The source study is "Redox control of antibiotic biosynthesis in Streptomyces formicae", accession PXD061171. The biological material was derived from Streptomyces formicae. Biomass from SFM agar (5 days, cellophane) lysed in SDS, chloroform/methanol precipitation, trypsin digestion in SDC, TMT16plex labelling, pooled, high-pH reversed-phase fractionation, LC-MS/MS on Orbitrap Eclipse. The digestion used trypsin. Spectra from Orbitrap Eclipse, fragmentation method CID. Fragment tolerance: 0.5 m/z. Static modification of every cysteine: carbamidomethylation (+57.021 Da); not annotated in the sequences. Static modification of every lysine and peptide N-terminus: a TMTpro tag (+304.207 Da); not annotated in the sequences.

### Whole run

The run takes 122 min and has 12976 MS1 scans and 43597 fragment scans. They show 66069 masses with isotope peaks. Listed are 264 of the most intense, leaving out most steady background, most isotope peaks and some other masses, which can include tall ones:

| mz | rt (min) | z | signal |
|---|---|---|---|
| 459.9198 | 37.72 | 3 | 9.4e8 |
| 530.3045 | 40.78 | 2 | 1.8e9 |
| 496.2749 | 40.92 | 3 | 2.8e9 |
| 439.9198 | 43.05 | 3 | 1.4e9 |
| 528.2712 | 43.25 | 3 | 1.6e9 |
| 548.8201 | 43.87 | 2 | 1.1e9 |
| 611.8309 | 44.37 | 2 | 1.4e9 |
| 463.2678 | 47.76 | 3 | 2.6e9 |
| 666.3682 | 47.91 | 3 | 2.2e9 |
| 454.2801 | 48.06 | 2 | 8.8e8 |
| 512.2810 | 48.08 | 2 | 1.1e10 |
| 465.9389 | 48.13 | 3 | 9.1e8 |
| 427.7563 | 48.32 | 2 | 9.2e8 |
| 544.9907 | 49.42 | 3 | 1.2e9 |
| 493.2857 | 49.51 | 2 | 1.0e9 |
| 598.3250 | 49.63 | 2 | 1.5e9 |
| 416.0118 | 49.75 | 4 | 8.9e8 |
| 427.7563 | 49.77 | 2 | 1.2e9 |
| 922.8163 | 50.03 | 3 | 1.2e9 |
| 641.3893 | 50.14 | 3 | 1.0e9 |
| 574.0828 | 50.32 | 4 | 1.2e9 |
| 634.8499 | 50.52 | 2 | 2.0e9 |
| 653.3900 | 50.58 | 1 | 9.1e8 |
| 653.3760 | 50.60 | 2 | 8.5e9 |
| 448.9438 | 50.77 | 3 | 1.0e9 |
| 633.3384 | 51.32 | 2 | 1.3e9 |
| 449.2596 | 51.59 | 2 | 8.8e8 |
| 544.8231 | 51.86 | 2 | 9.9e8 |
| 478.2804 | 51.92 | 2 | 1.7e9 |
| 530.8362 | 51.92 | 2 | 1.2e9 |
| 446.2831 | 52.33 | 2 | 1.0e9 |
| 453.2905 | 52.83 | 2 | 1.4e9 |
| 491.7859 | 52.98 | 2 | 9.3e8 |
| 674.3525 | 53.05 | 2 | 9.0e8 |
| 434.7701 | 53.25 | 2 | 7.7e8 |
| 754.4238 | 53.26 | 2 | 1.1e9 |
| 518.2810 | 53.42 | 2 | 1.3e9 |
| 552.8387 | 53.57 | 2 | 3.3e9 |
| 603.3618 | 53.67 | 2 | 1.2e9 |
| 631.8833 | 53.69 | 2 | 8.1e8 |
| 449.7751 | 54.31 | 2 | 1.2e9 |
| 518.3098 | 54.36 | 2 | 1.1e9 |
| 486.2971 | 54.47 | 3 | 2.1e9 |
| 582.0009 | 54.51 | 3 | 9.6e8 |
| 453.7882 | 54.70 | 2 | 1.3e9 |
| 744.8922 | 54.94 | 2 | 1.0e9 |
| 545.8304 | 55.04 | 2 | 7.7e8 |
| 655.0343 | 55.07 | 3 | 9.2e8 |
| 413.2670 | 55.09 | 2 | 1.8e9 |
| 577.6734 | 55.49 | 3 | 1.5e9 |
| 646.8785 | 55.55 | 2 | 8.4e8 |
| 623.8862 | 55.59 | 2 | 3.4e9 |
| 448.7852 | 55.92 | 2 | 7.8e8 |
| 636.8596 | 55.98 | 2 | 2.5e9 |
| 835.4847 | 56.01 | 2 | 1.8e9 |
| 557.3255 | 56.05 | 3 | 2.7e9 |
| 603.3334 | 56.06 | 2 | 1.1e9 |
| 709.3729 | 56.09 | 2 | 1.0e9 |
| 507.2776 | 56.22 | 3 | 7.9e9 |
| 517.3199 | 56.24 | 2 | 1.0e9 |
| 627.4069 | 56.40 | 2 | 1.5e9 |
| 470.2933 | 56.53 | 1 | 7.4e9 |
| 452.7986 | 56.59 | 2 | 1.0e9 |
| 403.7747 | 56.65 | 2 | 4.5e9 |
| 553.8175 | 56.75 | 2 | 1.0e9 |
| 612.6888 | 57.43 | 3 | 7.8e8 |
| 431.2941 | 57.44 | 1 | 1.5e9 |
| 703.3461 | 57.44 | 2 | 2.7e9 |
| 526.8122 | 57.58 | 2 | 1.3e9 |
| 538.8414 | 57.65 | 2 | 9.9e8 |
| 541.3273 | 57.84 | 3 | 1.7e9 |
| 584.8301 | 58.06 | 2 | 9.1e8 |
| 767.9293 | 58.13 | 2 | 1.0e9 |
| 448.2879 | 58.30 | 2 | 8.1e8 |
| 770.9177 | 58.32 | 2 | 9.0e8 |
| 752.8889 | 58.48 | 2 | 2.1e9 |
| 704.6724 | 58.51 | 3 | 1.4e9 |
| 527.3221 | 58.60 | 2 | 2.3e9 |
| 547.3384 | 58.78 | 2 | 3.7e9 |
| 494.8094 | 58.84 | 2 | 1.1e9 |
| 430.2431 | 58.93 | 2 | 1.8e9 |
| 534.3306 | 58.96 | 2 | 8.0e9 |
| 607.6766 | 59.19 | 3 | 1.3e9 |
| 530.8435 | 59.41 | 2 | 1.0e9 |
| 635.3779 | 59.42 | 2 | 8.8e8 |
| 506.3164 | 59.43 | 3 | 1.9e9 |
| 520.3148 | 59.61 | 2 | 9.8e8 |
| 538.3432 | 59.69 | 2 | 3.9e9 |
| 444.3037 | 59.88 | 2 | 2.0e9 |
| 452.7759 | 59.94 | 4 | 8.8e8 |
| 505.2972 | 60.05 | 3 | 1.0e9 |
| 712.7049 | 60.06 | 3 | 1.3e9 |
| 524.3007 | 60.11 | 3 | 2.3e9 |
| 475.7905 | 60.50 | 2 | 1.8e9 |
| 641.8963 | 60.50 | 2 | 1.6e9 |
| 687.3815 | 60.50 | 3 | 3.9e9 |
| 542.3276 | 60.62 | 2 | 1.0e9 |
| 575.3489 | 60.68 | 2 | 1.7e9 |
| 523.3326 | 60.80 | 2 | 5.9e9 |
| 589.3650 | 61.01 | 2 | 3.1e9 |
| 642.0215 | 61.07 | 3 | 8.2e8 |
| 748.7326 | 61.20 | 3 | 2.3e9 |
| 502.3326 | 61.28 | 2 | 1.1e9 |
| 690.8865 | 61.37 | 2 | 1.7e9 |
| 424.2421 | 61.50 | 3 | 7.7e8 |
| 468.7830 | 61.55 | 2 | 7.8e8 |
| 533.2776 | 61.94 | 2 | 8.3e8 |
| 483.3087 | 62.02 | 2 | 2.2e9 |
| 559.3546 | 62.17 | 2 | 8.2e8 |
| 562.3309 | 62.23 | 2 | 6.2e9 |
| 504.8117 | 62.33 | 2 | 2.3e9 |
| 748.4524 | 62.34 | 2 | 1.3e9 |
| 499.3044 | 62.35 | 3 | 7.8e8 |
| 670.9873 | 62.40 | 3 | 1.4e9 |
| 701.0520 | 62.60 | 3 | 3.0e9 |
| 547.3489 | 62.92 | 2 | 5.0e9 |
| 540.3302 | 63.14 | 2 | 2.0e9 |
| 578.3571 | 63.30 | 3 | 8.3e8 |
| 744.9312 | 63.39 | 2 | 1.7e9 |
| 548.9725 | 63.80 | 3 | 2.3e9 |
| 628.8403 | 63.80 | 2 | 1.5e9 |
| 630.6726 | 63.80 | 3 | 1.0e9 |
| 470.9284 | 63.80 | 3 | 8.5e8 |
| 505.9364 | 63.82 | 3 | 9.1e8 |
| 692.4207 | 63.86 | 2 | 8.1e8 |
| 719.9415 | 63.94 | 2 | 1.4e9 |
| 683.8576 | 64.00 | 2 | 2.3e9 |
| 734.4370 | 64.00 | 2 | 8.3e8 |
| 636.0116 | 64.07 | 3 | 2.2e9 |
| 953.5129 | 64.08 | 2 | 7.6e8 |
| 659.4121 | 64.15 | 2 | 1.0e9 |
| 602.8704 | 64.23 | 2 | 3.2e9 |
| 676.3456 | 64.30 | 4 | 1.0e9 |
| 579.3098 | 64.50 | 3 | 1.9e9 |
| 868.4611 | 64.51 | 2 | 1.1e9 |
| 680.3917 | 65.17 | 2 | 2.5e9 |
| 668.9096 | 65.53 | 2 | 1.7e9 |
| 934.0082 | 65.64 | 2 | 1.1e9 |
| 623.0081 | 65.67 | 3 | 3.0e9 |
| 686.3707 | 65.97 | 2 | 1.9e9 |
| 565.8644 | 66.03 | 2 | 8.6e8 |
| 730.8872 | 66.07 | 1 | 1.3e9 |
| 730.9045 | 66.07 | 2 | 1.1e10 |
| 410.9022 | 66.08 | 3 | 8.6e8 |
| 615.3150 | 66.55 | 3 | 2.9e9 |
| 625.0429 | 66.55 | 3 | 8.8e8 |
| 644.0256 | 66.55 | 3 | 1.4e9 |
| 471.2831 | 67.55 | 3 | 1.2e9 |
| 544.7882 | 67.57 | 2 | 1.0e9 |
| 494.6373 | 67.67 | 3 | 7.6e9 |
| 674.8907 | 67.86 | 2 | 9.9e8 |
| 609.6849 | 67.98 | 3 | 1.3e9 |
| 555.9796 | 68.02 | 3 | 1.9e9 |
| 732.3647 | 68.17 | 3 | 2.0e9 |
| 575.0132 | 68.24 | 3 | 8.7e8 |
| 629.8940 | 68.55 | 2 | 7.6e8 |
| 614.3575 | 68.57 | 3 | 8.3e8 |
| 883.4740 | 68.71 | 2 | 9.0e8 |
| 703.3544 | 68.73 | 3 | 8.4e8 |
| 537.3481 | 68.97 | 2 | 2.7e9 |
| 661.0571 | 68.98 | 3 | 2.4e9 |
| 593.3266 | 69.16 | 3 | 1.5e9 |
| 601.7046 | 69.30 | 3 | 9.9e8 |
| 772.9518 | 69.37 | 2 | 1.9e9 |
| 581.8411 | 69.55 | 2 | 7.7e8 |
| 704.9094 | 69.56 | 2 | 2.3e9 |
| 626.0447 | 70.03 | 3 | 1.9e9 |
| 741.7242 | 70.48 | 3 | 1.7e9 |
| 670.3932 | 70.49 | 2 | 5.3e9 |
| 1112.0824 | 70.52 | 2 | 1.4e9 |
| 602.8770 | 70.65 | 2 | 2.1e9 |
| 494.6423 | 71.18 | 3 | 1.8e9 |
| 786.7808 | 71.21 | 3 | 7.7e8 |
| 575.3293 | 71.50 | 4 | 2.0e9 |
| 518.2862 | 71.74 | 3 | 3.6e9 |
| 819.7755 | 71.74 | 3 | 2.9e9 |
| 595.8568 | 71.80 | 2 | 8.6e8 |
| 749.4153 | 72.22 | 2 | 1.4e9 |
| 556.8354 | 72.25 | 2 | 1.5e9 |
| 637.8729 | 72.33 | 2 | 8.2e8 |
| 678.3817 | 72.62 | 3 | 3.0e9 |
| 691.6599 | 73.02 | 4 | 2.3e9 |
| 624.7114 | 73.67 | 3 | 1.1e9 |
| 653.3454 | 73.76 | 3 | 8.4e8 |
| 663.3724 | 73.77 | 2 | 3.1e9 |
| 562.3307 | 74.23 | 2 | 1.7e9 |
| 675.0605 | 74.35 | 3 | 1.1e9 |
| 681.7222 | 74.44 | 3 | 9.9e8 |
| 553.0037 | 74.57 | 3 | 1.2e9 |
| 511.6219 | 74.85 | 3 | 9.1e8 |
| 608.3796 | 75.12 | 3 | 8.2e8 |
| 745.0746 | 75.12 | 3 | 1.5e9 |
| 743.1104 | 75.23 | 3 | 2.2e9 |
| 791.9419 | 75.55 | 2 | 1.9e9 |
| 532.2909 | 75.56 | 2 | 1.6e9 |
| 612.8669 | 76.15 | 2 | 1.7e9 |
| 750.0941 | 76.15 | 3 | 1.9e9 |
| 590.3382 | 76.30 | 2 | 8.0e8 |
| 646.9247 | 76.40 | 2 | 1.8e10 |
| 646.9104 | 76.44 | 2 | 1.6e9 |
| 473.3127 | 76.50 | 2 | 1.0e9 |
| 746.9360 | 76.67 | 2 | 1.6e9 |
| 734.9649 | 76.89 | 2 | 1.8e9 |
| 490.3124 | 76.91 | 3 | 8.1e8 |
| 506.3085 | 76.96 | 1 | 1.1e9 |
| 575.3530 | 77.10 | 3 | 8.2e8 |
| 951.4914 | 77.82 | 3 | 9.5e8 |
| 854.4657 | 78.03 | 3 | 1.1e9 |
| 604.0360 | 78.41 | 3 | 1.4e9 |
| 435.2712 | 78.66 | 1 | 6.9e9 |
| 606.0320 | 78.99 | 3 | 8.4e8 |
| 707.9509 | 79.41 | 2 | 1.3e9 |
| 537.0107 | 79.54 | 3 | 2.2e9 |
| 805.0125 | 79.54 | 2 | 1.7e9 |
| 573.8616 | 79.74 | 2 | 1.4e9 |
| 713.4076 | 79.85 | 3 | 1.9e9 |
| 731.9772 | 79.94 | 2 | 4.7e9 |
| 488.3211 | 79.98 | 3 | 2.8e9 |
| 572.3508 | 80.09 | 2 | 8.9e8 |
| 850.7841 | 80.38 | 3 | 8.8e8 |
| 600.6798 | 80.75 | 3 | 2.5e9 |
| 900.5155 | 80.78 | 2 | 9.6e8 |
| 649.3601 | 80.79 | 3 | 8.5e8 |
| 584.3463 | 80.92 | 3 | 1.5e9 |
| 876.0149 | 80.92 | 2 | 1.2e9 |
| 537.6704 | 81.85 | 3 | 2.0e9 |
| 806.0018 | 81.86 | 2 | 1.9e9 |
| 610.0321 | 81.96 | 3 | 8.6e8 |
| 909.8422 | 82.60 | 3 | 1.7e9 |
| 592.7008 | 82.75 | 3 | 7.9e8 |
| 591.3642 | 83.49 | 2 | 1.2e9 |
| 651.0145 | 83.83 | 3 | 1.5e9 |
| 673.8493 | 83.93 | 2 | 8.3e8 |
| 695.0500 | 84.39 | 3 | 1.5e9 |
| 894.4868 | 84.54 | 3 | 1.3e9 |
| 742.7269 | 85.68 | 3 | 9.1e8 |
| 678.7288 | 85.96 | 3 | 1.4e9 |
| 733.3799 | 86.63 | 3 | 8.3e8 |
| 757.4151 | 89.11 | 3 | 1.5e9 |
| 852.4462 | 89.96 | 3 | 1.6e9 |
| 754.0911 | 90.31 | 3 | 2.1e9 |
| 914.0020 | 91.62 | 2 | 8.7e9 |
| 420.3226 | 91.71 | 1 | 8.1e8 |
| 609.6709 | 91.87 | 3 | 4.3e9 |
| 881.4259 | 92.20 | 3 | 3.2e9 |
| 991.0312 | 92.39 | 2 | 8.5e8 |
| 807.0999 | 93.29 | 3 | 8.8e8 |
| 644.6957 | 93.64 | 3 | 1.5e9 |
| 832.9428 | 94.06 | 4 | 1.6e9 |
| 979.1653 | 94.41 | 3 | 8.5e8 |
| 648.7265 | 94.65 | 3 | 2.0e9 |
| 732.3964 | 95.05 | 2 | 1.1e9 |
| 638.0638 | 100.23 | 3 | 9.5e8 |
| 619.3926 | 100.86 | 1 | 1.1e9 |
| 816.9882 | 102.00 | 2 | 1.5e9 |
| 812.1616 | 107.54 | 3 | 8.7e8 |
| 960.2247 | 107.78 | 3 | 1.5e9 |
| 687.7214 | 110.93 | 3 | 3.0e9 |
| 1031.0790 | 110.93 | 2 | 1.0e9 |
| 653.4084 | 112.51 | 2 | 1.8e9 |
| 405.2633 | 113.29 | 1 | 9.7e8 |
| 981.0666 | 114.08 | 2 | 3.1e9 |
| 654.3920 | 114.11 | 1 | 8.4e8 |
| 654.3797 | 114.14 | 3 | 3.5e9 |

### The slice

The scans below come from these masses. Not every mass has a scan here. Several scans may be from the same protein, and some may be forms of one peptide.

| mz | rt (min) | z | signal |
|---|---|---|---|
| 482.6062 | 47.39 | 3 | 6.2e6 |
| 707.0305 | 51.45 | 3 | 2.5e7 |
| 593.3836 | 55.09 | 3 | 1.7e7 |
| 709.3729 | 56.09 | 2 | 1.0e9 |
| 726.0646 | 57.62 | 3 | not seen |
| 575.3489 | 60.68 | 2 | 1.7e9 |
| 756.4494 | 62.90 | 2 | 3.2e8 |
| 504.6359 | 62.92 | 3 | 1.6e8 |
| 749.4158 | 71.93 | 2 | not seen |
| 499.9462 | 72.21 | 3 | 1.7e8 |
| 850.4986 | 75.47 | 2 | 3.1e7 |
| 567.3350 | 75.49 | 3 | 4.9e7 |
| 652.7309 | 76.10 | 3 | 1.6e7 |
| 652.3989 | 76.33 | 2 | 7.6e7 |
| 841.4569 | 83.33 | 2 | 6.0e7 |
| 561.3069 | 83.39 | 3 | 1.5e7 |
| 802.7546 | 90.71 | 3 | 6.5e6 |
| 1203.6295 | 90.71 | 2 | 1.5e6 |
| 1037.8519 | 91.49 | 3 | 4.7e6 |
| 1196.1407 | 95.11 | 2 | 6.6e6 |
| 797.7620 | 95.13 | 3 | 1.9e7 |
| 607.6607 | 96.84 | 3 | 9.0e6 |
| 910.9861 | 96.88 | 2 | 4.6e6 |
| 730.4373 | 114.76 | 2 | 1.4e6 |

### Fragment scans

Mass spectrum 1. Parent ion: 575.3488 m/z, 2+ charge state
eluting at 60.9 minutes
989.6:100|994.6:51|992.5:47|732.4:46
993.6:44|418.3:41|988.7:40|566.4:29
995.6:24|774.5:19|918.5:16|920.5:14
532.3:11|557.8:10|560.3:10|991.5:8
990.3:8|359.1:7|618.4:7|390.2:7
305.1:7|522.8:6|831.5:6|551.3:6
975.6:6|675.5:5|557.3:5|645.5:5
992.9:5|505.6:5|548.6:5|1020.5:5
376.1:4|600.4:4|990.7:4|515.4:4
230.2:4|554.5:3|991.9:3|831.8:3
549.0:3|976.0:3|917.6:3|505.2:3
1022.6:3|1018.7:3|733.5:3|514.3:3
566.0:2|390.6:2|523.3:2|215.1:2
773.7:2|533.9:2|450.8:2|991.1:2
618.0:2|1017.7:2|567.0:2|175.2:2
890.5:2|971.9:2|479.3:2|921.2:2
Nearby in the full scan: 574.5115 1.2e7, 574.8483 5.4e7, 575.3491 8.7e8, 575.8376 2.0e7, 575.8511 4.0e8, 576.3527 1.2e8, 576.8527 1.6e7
Putative peptide: ISIGVGSGR (prob. 99%)
What each peak is: 175.2 y1; 532.3 y6; 645.5 y7; 732.4 y8; 418.3 b1; 505.2 b2; 618.4 b3; 675.5 b4; 774.5 b5; 831.5 b6; 918.5 b7; 975.6 b8; 215.1 y2-NH3; 359.1 y4-NH3; 514.3 y6-H2O; 600.4 b3-H2O; 390.2 a1; 566.4 parent-H2O++; 733.5 y8 isotope

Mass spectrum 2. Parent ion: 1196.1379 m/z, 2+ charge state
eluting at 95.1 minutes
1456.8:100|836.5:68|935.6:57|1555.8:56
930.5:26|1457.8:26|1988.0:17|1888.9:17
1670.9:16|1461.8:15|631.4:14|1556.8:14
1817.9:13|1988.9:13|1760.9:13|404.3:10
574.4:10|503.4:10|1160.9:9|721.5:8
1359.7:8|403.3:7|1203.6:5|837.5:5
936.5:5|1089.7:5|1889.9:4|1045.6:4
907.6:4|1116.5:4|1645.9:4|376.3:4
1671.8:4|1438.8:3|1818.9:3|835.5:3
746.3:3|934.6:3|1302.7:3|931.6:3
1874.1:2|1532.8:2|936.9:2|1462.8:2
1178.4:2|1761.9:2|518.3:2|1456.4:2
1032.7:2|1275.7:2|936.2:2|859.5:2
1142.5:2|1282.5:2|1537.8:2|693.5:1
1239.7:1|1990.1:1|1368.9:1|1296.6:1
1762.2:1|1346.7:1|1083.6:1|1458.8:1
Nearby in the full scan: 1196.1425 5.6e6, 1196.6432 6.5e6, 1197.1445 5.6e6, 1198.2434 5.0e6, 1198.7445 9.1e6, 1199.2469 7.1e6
Putative peptide: VVAFDVPGVSADAIDIDVER (prob. 99%)
What each peak is: 403.3 y3; 518.3 y4; 631.4 y5; 746.3 y6; 859.5 y7; 930.5 y8; 1045.6 y9; 1116.5 y10; 1203.6 y11; 1302.7 y12; 1359.7 y13; 1456.8 y14; 1555.8 y15; 1670.9 y16; 1817.9 y17; 1888.9 y18; 1988.0 y19; 404.3 b1; 503.4 b2; 574.4 b3; 721.5 b4; 836.5 b5; 935.6 b6; 1032.7 b7; 1089.7 b8; 1275.7 b10; 1346.7 b11; 1461.8 b12; 1532.8 b13; 1645.9 b14; 1760.9 b15; 1874.1 b16; 1438.8 y14-H2O; 1537.8 y15-H2O; 376.3 a1; 907.6 a6; 837.5 b5 isotope; 931.6 y8 isotope; 1457.8 y14 isotope; 1462.8 b12 isotope; 1556.8 y15 isotope; 1671.8 y16 isotope; 1761.9 b15 isotope; 1818.9 y17 isotope; 1889.9 y18 isotope; 1988.9 y19 isotope

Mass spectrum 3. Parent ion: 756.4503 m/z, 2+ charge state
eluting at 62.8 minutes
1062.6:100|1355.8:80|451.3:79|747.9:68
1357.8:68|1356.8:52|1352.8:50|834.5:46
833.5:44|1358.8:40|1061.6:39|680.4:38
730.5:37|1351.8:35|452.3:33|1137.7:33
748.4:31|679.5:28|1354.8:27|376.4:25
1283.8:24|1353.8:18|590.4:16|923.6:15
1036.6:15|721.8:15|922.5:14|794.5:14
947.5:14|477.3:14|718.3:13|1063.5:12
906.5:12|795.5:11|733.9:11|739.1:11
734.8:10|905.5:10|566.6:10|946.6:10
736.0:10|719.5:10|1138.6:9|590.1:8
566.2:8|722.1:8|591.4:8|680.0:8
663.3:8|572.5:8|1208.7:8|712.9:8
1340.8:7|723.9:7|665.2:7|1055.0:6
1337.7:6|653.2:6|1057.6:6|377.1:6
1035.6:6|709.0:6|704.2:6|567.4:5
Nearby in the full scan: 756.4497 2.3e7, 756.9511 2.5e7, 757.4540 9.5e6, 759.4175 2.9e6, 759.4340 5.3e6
Putative peptide: ATIQDLDK (prob. 99%)
What each peak is: 451.3 y1; 566.6 y2; 679.5 y3; 794.5 y4; 922.5 y5; 1035.6 y6; 376.4 b1; 477.3 b2; 590.4 b3; 718.3 b4; 833.5 b5; 946.6 b6; 1061.6 b7; 905.5 y5-NH3; 572.5 b3-H2O; 747.9 parent-H2O++; 452.3 y1 isotope; 591.4 b3 isotope

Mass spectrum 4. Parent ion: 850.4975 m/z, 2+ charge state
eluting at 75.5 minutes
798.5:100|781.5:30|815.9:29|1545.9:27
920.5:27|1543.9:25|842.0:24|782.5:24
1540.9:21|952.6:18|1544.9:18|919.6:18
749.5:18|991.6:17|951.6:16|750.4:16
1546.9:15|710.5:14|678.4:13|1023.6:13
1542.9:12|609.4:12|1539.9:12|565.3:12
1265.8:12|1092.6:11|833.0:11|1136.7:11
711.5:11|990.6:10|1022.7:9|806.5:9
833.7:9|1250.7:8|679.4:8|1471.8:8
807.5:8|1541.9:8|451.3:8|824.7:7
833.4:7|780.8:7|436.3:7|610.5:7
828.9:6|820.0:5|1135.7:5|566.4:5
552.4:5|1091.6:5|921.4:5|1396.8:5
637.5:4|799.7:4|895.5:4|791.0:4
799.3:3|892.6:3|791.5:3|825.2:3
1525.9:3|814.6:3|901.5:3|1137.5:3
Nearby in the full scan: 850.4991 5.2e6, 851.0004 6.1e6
Putative peptide: MELAGIATGTK (prob. 99%)
What each peak is: 451.3 y1; 552.4 y2; 609.4 y3; 710.5 y4; 781.5 y5; 951.6 y7; 1022.7 y8; 1135.7 y9; 436.3 b1; 565.3 b2; 678.4 b3; 749.5 b4; 806.5 b5; 919.6 b6; 990.6 b7; 1091.6 b8; 901.5 b6-H2O; 566.4 b2 isotope

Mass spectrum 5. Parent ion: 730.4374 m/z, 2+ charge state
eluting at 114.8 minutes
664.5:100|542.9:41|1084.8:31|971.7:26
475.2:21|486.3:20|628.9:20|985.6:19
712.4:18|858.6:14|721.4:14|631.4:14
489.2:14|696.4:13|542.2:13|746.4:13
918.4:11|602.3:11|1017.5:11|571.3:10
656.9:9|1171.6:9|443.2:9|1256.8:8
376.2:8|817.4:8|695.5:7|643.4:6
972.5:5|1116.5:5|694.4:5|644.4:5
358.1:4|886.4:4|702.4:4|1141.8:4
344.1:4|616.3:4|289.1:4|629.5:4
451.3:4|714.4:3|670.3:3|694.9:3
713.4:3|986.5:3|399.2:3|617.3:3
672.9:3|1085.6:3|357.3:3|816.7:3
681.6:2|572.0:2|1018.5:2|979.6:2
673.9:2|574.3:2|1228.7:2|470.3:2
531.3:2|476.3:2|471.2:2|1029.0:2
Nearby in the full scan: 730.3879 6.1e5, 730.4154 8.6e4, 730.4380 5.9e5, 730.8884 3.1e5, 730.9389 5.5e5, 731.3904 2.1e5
Putative peptide: LILDVLLGDAN (prob. 99%)
What each peak is: 376.2 y4; 489.2 y5; 602.3 y6; 858.6 b5; 971.7 b6; 1084.8 b7; 1141.8 b8; 1256.8 b9; 358.1 y4-H2O; 721.4 parent-H2O++; 972.5 b6 isotope; 1085.6 b7 isotope

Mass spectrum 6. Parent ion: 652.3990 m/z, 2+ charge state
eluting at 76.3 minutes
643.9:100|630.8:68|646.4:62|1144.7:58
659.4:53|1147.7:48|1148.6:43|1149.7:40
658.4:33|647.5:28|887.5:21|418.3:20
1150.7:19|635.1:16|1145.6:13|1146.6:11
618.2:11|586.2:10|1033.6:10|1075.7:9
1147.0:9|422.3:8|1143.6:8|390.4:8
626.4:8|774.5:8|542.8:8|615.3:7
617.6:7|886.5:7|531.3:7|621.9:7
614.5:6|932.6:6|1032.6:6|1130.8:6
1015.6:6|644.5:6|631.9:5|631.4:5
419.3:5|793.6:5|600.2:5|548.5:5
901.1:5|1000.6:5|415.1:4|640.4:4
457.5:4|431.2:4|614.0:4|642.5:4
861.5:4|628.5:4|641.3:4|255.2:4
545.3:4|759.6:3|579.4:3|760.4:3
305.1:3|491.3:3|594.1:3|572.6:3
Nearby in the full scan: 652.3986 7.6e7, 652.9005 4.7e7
Putative peptide: LIDLTATPR (prob. 98%)
What each peak is: 545.3 y5; 658.4 y6; 886.5 y8; 418.3 b1; 531.3 b2; 646.4 b3; 759.6 b4; 1032.6 b7; 255.2 y2-NH3; 640.4 y6-H2O; 628.5 b3-H2O; 390.4 a1; 419.3 b1 isotope; 647.5 b3 isotope

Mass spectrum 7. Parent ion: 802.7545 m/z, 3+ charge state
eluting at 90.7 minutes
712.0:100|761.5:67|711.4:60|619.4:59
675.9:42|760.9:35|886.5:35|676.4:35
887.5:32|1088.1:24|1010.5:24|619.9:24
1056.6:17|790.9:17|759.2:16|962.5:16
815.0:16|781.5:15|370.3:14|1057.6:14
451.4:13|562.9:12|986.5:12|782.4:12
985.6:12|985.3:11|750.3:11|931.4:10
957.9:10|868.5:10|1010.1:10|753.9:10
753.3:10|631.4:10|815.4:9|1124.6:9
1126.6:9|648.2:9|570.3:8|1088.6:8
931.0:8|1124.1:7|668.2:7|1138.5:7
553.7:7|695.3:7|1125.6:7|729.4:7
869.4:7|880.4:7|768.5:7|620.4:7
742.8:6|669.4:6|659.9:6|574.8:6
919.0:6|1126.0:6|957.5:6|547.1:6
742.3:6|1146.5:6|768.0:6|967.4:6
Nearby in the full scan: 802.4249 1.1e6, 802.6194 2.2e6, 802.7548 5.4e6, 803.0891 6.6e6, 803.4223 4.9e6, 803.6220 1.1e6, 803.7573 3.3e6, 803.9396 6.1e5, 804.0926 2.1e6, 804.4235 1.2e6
Putative peptide: FVNDDTQLLAVSNDSIHTL (prob. 90%)
What each peak is: 370.3 y3; 570.3 y5; 886.5 y8; 985.6 y9; 1056.6 y10; 1124.6 b7; 619.4 b8++; 675.9 b9++; 711.4 b10++; 760.9 b11++; 919.0 b14++; 962.5 b15++; 781.5 y7-H2O; 868.5 y8-H2O; 1010.1 b16-H2O++; 1057.6 y10 isotope; 1125.6 b7 isotope

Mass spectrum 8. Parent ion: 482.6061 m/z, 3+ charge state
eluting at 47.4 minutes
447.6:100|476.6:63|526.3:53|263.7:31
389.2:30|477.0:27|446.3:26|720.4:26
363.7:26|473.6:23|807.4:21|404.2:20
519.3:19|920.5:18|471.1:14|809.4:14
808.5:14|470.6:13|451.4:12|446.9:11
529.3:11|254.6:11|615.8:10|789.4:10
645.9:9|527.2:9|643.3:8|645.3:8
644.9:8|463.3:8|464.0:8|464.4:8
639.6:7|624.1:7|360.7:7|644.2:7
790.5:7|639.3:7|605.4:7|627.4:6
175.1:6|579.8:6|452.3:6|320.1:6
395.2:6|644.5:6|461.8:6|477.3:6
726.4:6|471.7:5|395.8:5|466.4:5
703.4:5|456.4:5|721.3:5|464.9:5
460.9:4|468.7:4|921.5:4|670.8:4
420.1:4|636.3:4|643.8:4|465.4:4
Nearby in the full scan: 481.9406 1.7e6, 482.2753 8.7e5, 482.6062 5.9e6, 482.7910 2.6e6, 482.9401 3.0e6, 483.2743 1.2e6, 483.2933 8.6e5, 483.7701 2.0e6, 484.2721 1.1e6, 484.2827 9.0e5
Putative peptide: VSNDSIHTLR (prob. 99%)
What each peak is: 175.1 y1; 389.2 y3; 526.3 y4; 263.7 y4++; 320.1 y5++; 726.4 y6; 363.7 y6++; 605.4 b3; 720.4 b4; 807.4 b5; 920.5 b6; 460.9 b6++; 529.3 b7++; 579.8 b8++; 636.3 b9++; 703.4 b4-NH3; 789.4 b5-H2O; 395.2 b5-H2O++; 463.3 a2; 404.2 b1 or b5++; 476.6 parent-H2O+++; 527.2 y4 isotope; 721.3 b4 isotope; 808.5 b5 isotope; 921.5 b6 isotope

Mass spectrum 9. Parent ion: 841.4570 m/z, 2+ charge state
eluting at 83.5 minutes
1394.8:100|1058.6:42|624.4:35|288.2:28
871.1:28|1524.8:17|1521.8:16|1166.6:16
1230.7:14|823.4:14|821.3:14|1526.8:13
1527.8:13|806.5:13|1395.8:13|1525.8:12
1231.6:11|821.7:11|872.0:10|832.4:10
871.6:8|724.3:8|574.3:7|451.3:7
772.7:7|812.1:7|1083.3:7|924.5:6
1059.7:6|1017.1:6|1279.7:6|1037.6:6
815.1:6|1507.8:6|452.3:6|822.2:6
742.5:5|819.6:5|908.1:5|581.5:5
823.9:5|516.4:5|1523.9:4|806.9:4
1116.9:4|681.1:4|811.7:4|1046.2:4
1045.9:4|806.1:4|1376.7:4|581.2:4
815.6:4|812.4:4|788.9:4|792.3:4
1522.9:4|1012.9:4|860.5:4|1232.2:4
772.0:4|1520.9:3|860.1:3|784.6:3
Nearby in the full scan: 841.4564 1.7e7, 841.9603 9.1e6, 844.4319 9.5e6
Putative peptide: FGDGAATLEIDIR (prob. 99%)
What each peak is: 288.2 y2; 516.4 y4; 1058.6 y10; 1230.7 y12; 452.3 b1; 624.4 b3; 823.4 b6; 924.5 b7; 1037.6 b8; 1166.6 b9; 1279.7 b10; 1394.8 b11; 1507.8 b12; 806.5 b6-NH3; 1376.7 b11-H2O; 832.4 parent-H2O++; 1059.7 y10 isotope; 1231.6 y12 isotope; 1395.8 b11 isotope

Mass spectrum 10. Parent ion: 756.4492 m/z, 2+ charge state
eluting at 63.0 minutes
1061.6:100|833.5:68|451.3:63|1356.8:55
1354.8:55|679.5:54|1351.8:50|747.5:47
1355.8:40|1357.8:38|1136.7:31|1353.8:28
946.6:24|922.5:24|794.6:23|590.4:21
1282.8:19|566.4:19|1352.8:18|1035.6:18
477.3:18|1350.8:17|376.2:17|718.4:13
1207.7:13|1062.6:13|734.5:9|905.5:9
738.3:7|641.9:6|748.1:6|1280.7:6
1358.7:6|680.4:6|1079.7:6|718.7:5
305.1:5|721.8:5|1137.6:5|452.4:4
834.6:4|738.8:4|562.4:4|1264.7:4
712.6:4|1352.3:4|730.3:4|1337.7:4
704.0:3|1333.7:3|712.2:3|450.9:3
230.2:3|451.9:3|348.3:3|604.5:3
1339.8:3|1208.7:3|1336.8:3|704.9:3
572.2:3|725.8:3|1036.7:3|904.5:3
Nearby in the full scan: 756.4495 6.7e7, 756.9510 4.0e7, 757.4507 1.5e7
The same precursor as scan 3 and at about the same time. Recurring here: scan 3's b6, b7, y1, y2, y3, y4, y5 and y6.
Putative peptide: ATIQDLDK (prob. 99%)
What each peak is: 451.3 y1; 566.4 y2; 679.5 y3; 794.6 y4; 922.5 y5; 1035.6 y6; 1136.7 y7; 376.2 b1; 477.3 b2; 590.4 b3; 718.4 b4; 833.5 b5; 946.6 b6; 1061.6 b7; 904.5 y5-H2O; 905.5 y5-NH3; 348.3 a1; 562.4 a3; 747.5 parent-H2O++; 680.4 y3 isotope; 834.6 b5 isotope; 1036.7 y6 isotope; 1062.6 b7 isotope; 1137.6 y7 isotope

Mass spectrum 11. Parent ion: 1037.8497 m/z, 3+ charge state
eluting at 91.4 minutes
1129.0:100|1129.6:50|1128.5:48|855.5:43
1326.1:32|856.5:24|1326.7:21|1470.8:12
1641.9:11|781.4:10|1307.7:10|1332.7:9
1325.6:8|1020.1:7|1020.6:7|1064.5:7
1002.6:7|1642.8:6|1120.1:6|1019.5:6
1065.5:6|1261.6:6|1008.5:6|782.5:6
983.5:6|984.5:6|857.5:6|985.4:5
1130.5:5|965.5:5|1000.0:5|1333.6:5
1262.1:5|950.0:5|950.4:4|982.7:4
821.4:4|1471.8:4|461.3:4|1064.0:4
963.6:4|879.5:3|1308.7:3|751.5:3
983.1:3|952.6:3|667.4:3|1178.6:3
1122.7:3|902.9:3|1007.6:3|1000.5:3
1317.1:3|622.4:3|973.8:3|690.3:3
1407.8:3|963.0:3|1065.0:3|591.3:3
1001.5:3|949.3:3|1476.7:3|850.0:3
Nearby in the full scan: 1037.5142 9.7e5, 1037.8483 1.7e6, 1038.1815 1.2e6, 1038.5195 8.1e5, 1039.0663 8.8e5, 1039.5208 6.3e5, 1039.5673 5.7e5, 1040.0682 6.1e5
Putative peptide: VFAEQEGLEYPLVSDFW(ox)PHGEVSR (prob. 40%)
What each peak is: 781.4 y7; 983.5 y8; 1332.7 y11; 1641.9 y14; 821.4 y14++; 902.9 y15++; 622.4 b3; 751.5 b4; 879.5 b5; 1008.5 b6; 1178.6 b8; 1307.7 b9; 1470.8 b10; 965.5 y8-H2O; 782.5 y7 isotope; 1308.7 b9 isotope; 1333.6 y11 isotope; 1471.8 b10 isotope; 1642.8 y14 isotope

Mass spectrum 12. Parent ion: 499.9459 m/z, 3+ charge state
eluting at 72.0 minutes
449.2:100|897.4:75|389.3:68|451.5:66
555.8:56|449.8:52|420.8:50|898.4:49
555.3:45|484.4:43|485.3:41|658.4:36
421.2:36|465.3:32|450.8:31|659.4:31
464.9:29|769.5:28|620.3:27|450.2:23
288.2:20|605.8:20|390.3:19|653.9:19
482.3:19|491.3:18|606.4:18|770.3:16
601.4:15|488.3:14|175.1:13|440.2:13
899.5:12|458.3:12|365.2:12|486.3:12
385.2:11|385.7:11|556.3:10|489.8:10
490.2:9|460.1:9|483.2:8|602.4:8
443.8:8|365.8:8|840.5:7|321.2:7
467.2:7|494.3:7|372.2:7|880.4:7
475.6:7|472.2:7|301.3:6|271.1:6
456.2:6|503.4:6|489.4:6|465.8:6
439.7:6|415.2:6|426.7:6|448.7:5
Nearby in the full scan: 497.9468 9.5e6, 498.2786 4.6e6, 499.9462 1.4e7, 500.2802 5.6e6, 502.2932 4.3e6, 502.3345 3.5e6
Putative peptide: ADYDAGVLTLR (prob. 99%)
What each peak is: 175.1 y1; 288.2 y2; 389.3 y3; 601.4 y5; 301.3 y5++; 658.4 y6; 365.2 y7++; 491.3 b2; 769.5 b4; 385.2 b4++; 840.5 b5; 420.8 b5++; 897.4 b6; 449.2 b6++; 555.3 b8++; 605.8 b9++; 271.1 y2-NH3; 372.2 y3-NH3; 440.2 b6-H2O++; 489.8 b7-H2O++; 390.3 y3 isotope; 770.3 b4 isotope; 898.4 b6 isotope

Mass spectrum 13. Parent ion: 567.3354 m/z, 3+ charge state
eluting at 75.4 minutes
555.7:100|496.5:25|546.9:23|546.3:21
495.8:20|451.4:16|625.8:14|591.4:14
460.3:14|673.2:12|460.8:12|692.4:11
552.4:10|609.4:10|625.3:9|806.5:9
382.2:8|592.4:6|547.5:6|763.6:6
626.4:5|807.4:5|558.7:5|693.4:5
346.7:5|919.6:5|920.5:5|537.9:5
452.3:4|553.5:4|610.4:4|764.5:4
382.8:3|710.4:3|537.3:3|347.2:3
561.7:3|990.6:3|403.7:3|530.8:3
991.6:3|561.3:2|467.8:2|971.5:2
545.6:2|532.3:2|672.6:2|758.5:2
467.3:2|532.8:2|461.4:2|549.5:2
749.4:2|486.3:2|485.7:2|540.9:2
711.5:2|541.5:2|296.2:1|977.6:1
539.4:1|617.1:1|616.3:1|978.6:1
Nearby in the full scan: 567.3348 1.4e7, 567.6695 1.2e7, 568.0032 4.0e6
Same neutral mass as scan 4, in a different charge state and at about the same time. Recurring here: that scan's b5, b6, b7, y1, y2, y3 and y4.
Putative peptide: MELAGIATGTK (prob. 99%)
What each peak is: 451.4 y1; 552.4 y2; 609.4 y3; 710.4 y4; 806.5 b5; 403.7 b5++; 919.6 b6; 460.3 b6++; 990.6 b7; 495.8 b7++; 546.3 b8++; 625.8 b10++; 591.4 y3-H2O; 692.4 y4-H2O; 452.3 y1 isotope; 553.5 y2 isotope; 610.4 y3 isotope; 711.5 y4 isotope; 807.4 b5 isotope

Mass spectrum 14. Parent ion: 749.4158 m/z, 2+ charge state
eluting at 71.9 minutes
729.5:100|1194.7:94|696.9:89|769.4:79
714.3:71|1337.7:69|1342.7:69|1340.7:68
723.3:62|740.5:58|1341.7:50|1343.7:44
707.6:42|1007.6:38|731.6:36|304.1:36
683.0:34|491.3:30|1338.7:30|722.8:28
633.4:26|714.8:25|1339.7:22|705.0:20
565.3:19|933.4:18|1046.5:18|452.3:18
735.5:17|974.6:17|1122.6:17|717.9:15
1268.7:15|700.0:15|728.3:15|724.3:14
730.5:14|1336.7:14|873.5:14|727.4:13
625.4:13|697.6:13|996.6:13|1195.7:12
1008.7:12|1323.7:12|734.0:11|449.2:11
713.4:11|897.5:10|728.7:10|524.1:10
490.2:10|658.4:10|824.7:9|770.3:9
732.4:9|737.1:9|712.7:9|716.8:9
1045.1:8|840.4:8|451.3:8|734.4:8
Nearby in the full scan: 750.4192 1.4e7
Same neutral mass as scan 12, at another charge and at about the same time. Shared peaks include scan 12's b2, b4, b5, b6 and y6.
Putative peptide: ADYDAGVLTLR (prob. 99%)
What each peak is: 658.4 y6; 729.5 y7; 1007.6 y9; 1122.6 y10; 491.3 b2; 769.4 b4; 840.4 b5; 897.5 b6; 996.6 b7; 1323.7 b10; 740.5 parent-H2O++; 730.5 y7 isotope; 770.3 b4 isotope; 1008.7 y9 isotope

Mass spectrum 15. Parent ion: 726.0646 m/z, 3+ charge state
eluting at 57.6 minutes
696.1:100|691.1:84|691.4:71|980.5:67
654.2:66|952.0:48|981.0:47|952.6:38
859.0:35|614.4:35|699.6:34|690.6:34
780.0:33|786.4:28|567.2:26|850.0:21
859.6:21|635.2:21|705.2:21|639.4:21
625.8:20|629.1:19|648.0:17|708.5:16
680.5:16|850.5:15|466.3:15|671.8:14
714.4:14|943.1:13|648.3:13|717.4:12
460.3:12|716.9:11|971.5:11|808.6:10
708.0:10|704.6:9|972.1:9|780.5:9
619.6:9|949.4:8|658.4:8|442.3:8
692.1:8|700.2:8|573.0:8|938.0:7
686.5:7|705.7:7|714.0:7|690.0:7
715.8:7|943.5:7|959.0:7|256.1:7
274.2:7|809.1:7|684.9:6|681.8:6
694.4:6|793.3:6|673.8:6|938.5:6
Putative peptide: HGKPAQYPAGTWGPT (prob. 99%)
What each peak is: 274.2 y3; 460.3 y4; 786.4 y8; 949.4 y9; 442.3 b1; 614.4 b6++; 696.1 b7++; 780.0 b9++; 808.6 b10++; 859.0 b11++; 952.0 b12++; 635.2 b12+++; 980.5 b13++; 654.2 b13+++; 256.1 y3-H2O; 850.0 b11-H2O++; 943.1 b12-H2O++; 971.5 b13-H2O++

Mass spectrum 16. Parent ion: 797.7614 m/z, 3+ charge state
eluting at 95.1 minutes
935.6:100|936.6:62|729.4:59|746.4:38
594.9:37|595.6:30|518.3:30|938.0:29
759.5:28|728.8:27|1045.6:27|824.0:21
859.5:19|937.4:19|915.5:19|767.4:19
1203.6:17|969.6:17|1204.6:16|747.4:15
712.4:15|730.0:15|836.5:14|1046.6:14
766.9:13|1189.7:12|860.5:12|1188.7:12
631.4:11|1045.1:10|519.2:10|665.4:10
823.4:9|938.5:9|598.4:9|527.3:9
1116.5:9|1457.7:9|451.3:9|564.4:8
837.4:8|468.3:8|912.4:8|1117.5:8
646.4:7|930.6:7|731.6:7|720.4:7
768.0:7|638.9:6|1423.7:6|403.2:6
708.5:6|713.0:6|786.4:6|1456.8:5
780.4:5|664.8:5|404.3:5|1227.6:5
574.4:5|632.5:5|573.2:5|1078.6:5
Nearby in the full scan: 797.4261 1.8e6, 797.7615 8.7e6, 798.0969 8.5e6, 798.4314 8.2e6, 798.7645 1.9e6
Same neutral mass as scan 2, at another charge and at about the same time. Recurring here: that scan's y5, y6, y7, y8, y9, y10, y11 and y14.
Putative peptide: VVAFDVPGVSADAIDIDVER (prob. 99%)
What each peak is: 403.2 y3; 518.3 y4; 631.4 y5; 746.4 y6; 859.5 y7; 930.6 y8; 1045.6 y9; 1116.5 y10; 1203.6 y11; 1456.8 y14; 728.8 y14++; 574.4 b3; 836.5 b5; 935.6 b6; 468.3 b6++; 1188.7 b9; 594.9 b9++; 731.6 b12++; 766.9 b13++; 823.4 b14++; 938.0 b16++; 912.4 y8-H2O; 519.2 y4 isotope; 632.5 y5 isotope; 747.4 y6 isotope; 837.4 b5 isotope; 860.5 y7 isotope; 936.6 b6 isotope; 1046.6 y9 isotope; 1117.5 y10 isotope; 1204.6 y11 isotope

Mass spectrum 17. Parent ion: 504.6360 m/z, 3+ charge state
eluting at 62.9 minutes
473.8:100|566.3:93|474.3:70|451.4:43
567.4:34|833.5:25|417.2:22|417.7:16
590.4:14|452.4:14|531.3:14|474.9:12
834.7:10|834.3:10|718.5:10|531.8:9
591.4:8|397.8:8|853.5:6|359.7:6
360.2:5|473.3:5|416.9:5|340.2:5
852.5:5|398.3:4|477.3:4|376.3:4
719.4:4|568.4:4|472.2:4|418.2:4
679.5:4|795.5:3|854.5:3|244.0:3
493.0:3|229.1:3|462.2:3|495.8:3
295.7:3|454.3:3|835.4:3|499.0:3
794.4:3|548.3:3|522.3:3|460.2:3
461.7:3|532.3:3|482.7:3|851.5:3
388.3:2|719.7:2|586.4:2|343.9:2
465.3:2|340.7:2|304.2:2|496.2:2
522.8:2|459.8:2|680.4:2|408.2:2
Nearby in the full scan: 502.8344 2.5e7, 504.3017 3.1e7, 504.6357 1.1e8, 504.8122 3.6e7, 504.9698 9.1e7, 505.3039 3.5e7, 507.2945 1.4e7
Same neutral mass as scan 3, in a different charge state and at about the same time. The peaks in common include scan 3's b2, b3, b4, b5, y1, y2, y3 and y4.
Putative peptide: ATIQDLDK (prob. 99%)
What each peak is: 451.4 y1; 566.3 y2; 679.5 y3; 794.4 y4; 397.8 y4++; 461.7 y5++; 376.3 b1; 477.3 b2; 590.4 b3; 718.5 b4; 833.5 b5; 417.2 b5++; 473.8 b6++; 531.3 b7++; 548.3 y2-H2O; 452.4 y1 isotope; 567.4 y2 isotope; 680.4 y3 isotope; 719.4 b4 isotope; 834.3 b5 isotope

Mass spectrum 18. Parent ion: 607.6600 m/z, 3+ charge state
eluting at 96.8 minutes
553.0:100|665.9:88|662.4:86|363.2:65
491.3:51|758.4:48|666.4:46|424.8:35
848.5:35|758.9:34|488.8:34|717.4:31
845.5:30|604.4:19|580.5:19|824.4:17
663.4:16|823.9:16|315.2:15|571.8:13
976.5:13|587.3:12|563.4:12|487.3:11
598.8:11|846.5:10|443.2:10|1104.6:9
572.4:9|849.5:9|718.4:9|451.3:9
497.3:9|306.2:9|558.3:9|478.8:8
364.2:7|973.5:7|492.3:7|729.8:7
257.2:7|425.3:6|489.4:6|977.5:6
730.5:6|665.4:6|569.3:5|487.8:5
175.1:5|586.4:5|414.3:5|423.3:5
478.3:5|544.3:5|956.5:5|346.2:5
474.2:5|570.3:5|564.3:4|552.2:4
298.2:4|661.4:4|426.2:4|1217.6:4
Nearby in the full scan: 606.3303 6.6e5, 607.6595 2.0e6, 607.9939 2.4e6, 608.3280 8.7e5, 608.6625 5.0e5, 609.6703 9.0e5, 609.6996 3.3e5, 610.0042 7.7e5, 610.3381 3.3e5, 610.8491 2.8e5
Putative peptide: EEVWQQLIQGMR (prob. 99%)
What each peak is: 175.1 y1; 306.2 y2; 363.2 y3; 491.3 y4; 604.4 y5; 717.4 y6; 845.5 y7; 423.3 y7++; 973.5 y8; 487.3 y8++; 580.5 y9++; 563.4 b2; 662.4 b3; 848.5 b4; 424.8 b4++; 976.5 b5; 488.8 b5++; 1104.6 b6; 553.0 b6++; 1217.6 b7; 665.9 b8++; 729.8 b9++; 758.4 b10++; 823.9 b11++; 346.2 y3-NH3; 474.2 y4-NH3; 586.4 y5-H2O; 587.3 y5-NH3; 956.5 y8-NH3; 364.2 y3 isotope; 492.3 y4 isotope; 564.3 b2 isotope; 663.4 b3 isotope; 718.4 y6 isotope; 846.5 y7 isotope; 849.5 b4 isotope; 977.5 b5 isotope

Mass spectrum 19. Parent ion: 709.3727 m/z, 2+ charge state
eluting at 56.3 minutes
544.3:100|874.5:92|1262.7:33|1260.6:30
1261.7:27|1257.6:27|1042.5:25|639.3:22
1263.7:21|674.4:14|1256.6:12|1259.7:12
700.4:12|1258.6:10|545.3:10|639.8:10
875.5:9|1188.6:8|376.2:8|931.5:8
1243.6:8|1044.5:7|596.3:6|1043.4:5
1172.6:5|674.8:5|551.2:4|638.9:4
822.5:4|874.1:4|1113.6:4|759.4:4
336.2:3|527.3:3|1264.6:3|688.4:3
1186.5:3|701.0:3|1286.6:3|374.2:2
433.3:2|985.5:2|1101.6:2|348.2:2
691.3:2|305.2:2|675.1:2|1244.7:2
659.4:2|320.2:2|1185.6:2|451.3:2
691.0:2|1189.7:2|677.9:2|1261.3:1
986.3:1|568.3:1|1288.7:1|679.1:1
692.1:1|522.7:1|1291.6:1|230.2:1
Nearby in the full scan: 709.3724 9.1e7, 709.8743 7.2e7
Putative peptide: AGYYDGIGAAR (prob. 99%)
What each peak is: 374.2 y4; 544.3 y6; 822.5 y8; 985.5 y9; 1042.5 y10; 376.2 b1; 433.3 b2; 596.3 b3; 759.4 b4; 874.5 b5; 931.5 b6; 1044.5 b7; 1101.6 b8; 1172.6 b9; 1243.6 b10; 527.3 y6-NH3; 348.2 a1; 568.3 a3; 700.4 parent-H2O++; 545.3 y6 isotope; 875.5 b5 isotope; 986.3 y9 isotope; 1043.4 y10 isotope; 1244.7 b10 isotope

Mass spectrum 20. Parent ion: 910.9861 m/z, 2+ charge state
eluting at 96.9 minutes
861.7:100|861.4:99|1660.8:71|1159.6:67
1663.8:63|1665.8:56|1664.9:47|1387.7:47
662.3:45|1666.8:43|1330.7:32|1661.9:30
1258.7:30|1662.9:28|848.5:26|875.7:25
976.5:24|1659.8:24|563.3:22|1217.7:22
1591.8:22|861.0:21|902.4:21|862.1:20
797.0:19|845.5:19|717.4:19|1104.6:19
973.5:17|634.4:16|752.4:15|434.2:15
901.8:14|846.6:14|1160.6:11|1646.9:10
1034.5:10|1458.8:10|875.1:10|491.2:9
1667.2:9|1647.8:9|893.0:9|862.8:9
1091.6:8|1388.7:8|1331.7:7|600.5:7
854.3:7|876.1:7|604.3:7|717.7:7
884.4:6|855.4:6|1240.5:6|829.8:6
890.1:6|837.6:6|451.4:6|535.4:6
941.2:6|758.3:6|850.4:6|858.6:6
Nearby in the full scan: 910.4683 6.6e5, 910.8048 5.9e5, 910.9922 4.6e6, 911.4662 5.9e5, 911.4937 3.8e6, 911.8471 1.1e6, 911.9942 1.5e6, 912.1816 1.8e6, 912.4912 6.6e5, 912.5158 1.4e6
The same neutral mass as scan 18, at another charge and at about the same time. Recurring here: scan 18's b5, b6, b7, y4, y5, y6, y7 and y8.
Putative peptide: EEVWQQLIQGMR (prob. 99%)
What each peak is: 491.2 y4; 604.3 y5; 717.4 y6; 845.5 y7; 973.5 y8; 1159.6 y9; 1258.7 y10; 1387.7 y11; 434.2 b1; 563.3 b2; 662.3 b3; 848.5 b4; 976.5 b5; 1104.6 b6; 1217.7 b7; 1330.7 b8; 1458.8 b9; 1646.9 b11; 535.4 a2; 634.4 a3; 901.8 parent-H2O++; 1160.6 y9 isotope; 1331.7 b8 isotope; 1388.7 y11 isotope; 1647.8 b11 isotope

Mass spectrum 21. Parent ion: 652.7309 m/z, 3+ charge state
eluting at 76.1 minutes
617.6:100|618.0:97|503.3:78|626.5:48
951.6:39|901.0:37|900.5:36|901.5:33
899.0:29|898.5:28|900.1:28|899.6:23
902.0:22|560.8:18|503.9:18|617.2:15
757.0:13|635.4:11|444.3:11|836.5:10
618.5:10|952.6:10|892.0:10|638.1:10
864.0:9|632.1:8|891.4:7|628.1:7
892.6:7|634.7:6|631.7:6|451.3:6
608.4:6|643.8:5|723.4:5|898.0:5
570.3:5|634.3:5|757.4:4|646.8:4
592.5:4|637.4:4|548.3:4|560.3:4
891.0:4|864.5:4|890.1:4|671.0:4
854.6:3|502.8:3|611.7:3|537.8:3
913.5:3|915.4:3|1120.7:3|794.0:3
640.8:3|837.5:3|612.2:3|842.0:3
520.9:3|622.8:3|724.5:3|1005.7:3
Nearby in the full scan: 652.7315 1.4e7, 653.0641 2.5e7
Putative peptide: GTFIIDKEGIVR (prob. 99%)
What each peak is: 444.3 y4; 1005.7 y6; 503.3 y6++; 1120.7 y7; 560.8 y7++; 617.6 y8++; 723.4 b4; 836.5 b5; 951.6 b6; 757.0 b8++; 842.0 b10++; 892.0 b11++; 724.5 b4 isotope; 837.5 b5 isotope; 952.6 b6 isotope

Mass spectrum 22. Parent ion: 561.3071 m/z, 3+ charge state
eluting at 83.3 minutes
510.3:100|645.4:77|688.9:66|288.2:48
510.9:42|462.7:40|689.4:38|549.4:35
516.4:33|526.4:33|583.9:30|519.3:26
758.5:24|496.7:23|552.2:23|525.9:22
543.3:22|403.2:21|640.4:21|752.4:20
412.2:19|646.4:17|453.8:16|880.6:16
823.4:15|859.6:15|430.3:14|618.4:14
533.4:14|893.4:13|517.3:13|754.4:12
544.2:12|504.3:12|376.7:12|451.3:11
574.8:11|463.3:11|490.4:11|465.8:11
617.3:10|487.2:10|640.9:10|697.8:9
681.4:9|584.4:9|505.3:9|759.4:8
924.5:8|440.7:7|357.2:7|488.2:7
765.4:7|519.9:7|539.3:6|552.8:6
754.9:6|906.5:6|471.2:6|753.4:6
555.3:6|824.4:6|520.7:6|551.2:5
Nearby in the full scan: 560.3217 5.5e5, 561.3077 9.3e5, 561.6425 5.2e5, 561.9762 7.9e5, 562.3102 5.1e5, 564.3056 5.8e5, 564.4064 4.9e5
Same neutral mass as scan 9, in a different charge state and at about the same time. The peaks in common include scan 9's b6, b7, y2 and y4.
Putative peptide: FGDGAATLEIDIR (prob. 99%)
What each peak is: 288.2 y2; 403.2 y3; 516.4 y4; 645.4 y5; 758.5 y6; 859.6 y7; 430.3 y7++; 465.8 y8++; 681.4 b4; 752.4 b5; 823.4 b6; 412.2 b6++; 924.5 b7; 462.7 b7++; 519.3 b8++; 583.9 b9++; 640.4 b10++; 697.8 b11++; 754.4 b12++; 906.5 b7-H2O; 453.8 b7-H2O++; 510.3 b8-H2O++; 574.8 b9-H2O++; 688.9 b11-H2O++; 555.3 parent-H2O+++; 517.3 y4 isotope; 646.4 y5 isotope; 753.4 b5 isotope; 759.4 y6 isotope; 824.4 b6 isotope

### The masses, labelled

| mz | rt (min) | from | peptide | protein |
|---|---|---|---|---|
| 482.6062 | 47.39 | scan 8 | VSNDSIHTLR | Alkyl hydroperoxide reductase E (A0A291Q7J0) |
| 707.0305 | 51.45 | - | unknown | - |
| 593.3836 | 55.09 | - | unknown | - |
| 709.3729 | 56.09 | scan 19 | AGYYDGIGAAR | zwf |
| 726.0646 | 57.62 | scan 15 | HGKPAQYPAGTWGPT | zwf |
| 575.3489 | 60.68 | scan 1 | ISIGVGSGR | Putative heat shock protein (A0A291QLZ7) |
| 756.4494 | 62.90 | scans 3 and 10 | ATIQDLDK | zwf |
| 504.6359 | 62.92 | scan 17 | ATIQDLDK | zwf |
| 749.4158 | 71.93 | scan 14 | ADYDAGVLTLR | Putative heat shock protein (A0A291QLZ7) |
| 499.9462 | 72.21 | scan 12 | ADYDAGVLTLR | Putative heat shock protein (A0A291QLZ7) |
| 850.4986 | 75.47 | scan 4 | MELAGIATGTK | Alkyl hydroperoxide reductase E (A0A291Q7J0) |
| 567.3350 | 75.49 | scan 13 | MELAGIATGTK | Alkyl hydroperoxide reductase E (A0A291Q7J0) |
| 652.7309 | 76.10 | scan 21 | GTFIIDKEGIVR | Alkyl hydroperoxide reductase E (A0A291Q7J0) |
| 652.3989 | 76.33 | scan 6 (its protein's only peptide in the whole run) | LIDLTATPR | Transcriptional regulator, TetR family (A0A291Q721) (rests on one peptide) |
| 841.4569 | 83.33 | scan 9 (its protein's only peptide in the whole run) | FGDGAATLEIDIR | Medium/long-chain acyl-CoA thioesterase YigI (A0A291QIM2) (rests on one peptide) |
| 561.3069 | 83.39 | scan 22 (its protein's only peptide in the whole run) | FGDGAATLEIDIR | Medium/long-chain acyl-CoA thioesterase YigI (A0A291QIM2) (rests on one peptide) |
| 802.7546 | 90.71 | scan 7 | FVNDDTQLLAVSNDSIHTL | Alkyl hydroperoxide reductase E (A0A291Q7J0) |
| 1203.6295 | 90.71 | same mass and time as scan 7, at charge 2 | FVNDDTQLLAVSNDSIHTL | Alkyl hydroperoxide reductase E (A0A291Q7J0) |
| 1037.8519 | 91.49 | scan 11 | VFAEQEGLEYPLVSDFW(ox)PHGEVSR (only a guess) | Alkyl hydroperoxide reductase E (A0A291Q7J0), if the peptide is right |
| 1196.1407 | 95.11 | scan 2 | VVAFDVPGVSADAIDIDVER | Putative heat shock protein (A0A291QLZ7) |
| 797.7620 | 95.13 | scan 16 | VVAFDVPGVSADAIDIDVER | Putative heat shock protein (A0A291QLZ7) |
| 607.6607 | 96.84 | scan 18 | EEVWQQLIQGMR | zwf |
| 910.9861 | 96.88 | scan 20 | EEVWQQLIQGMR | zwf |
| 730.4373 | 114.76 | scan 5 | LILDVLLGDAN | zwf |

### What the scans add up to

- Scans 1, 2, 12, 14 and 16: 3 peptides of Putative heat shock protein (KY5_7554, A0A291QLZ7). These scans cover residues 42-61, 108-118 and 130-138 of its 143 residues.
- Scans 3, 5, 10, 15, 17, 18, 19 and 20: 5 peptides of Glucose-6-phosphate 1-dehydrogenase (zwf, A0A291Q587). These scans cover residues 50-61, 78-85, 207-217, 404-414 and 439-453 of its 469 residues.
- Scans 4, 7, 8, 13 and 21: 4 peptides of Alkyl hydroperoxide reductase E (KY5_2445c, A0A291Q7J0). These scans cover residues 1-11, 63-82 and 121-132 of its 155 residues. Scan 11 may belong here too.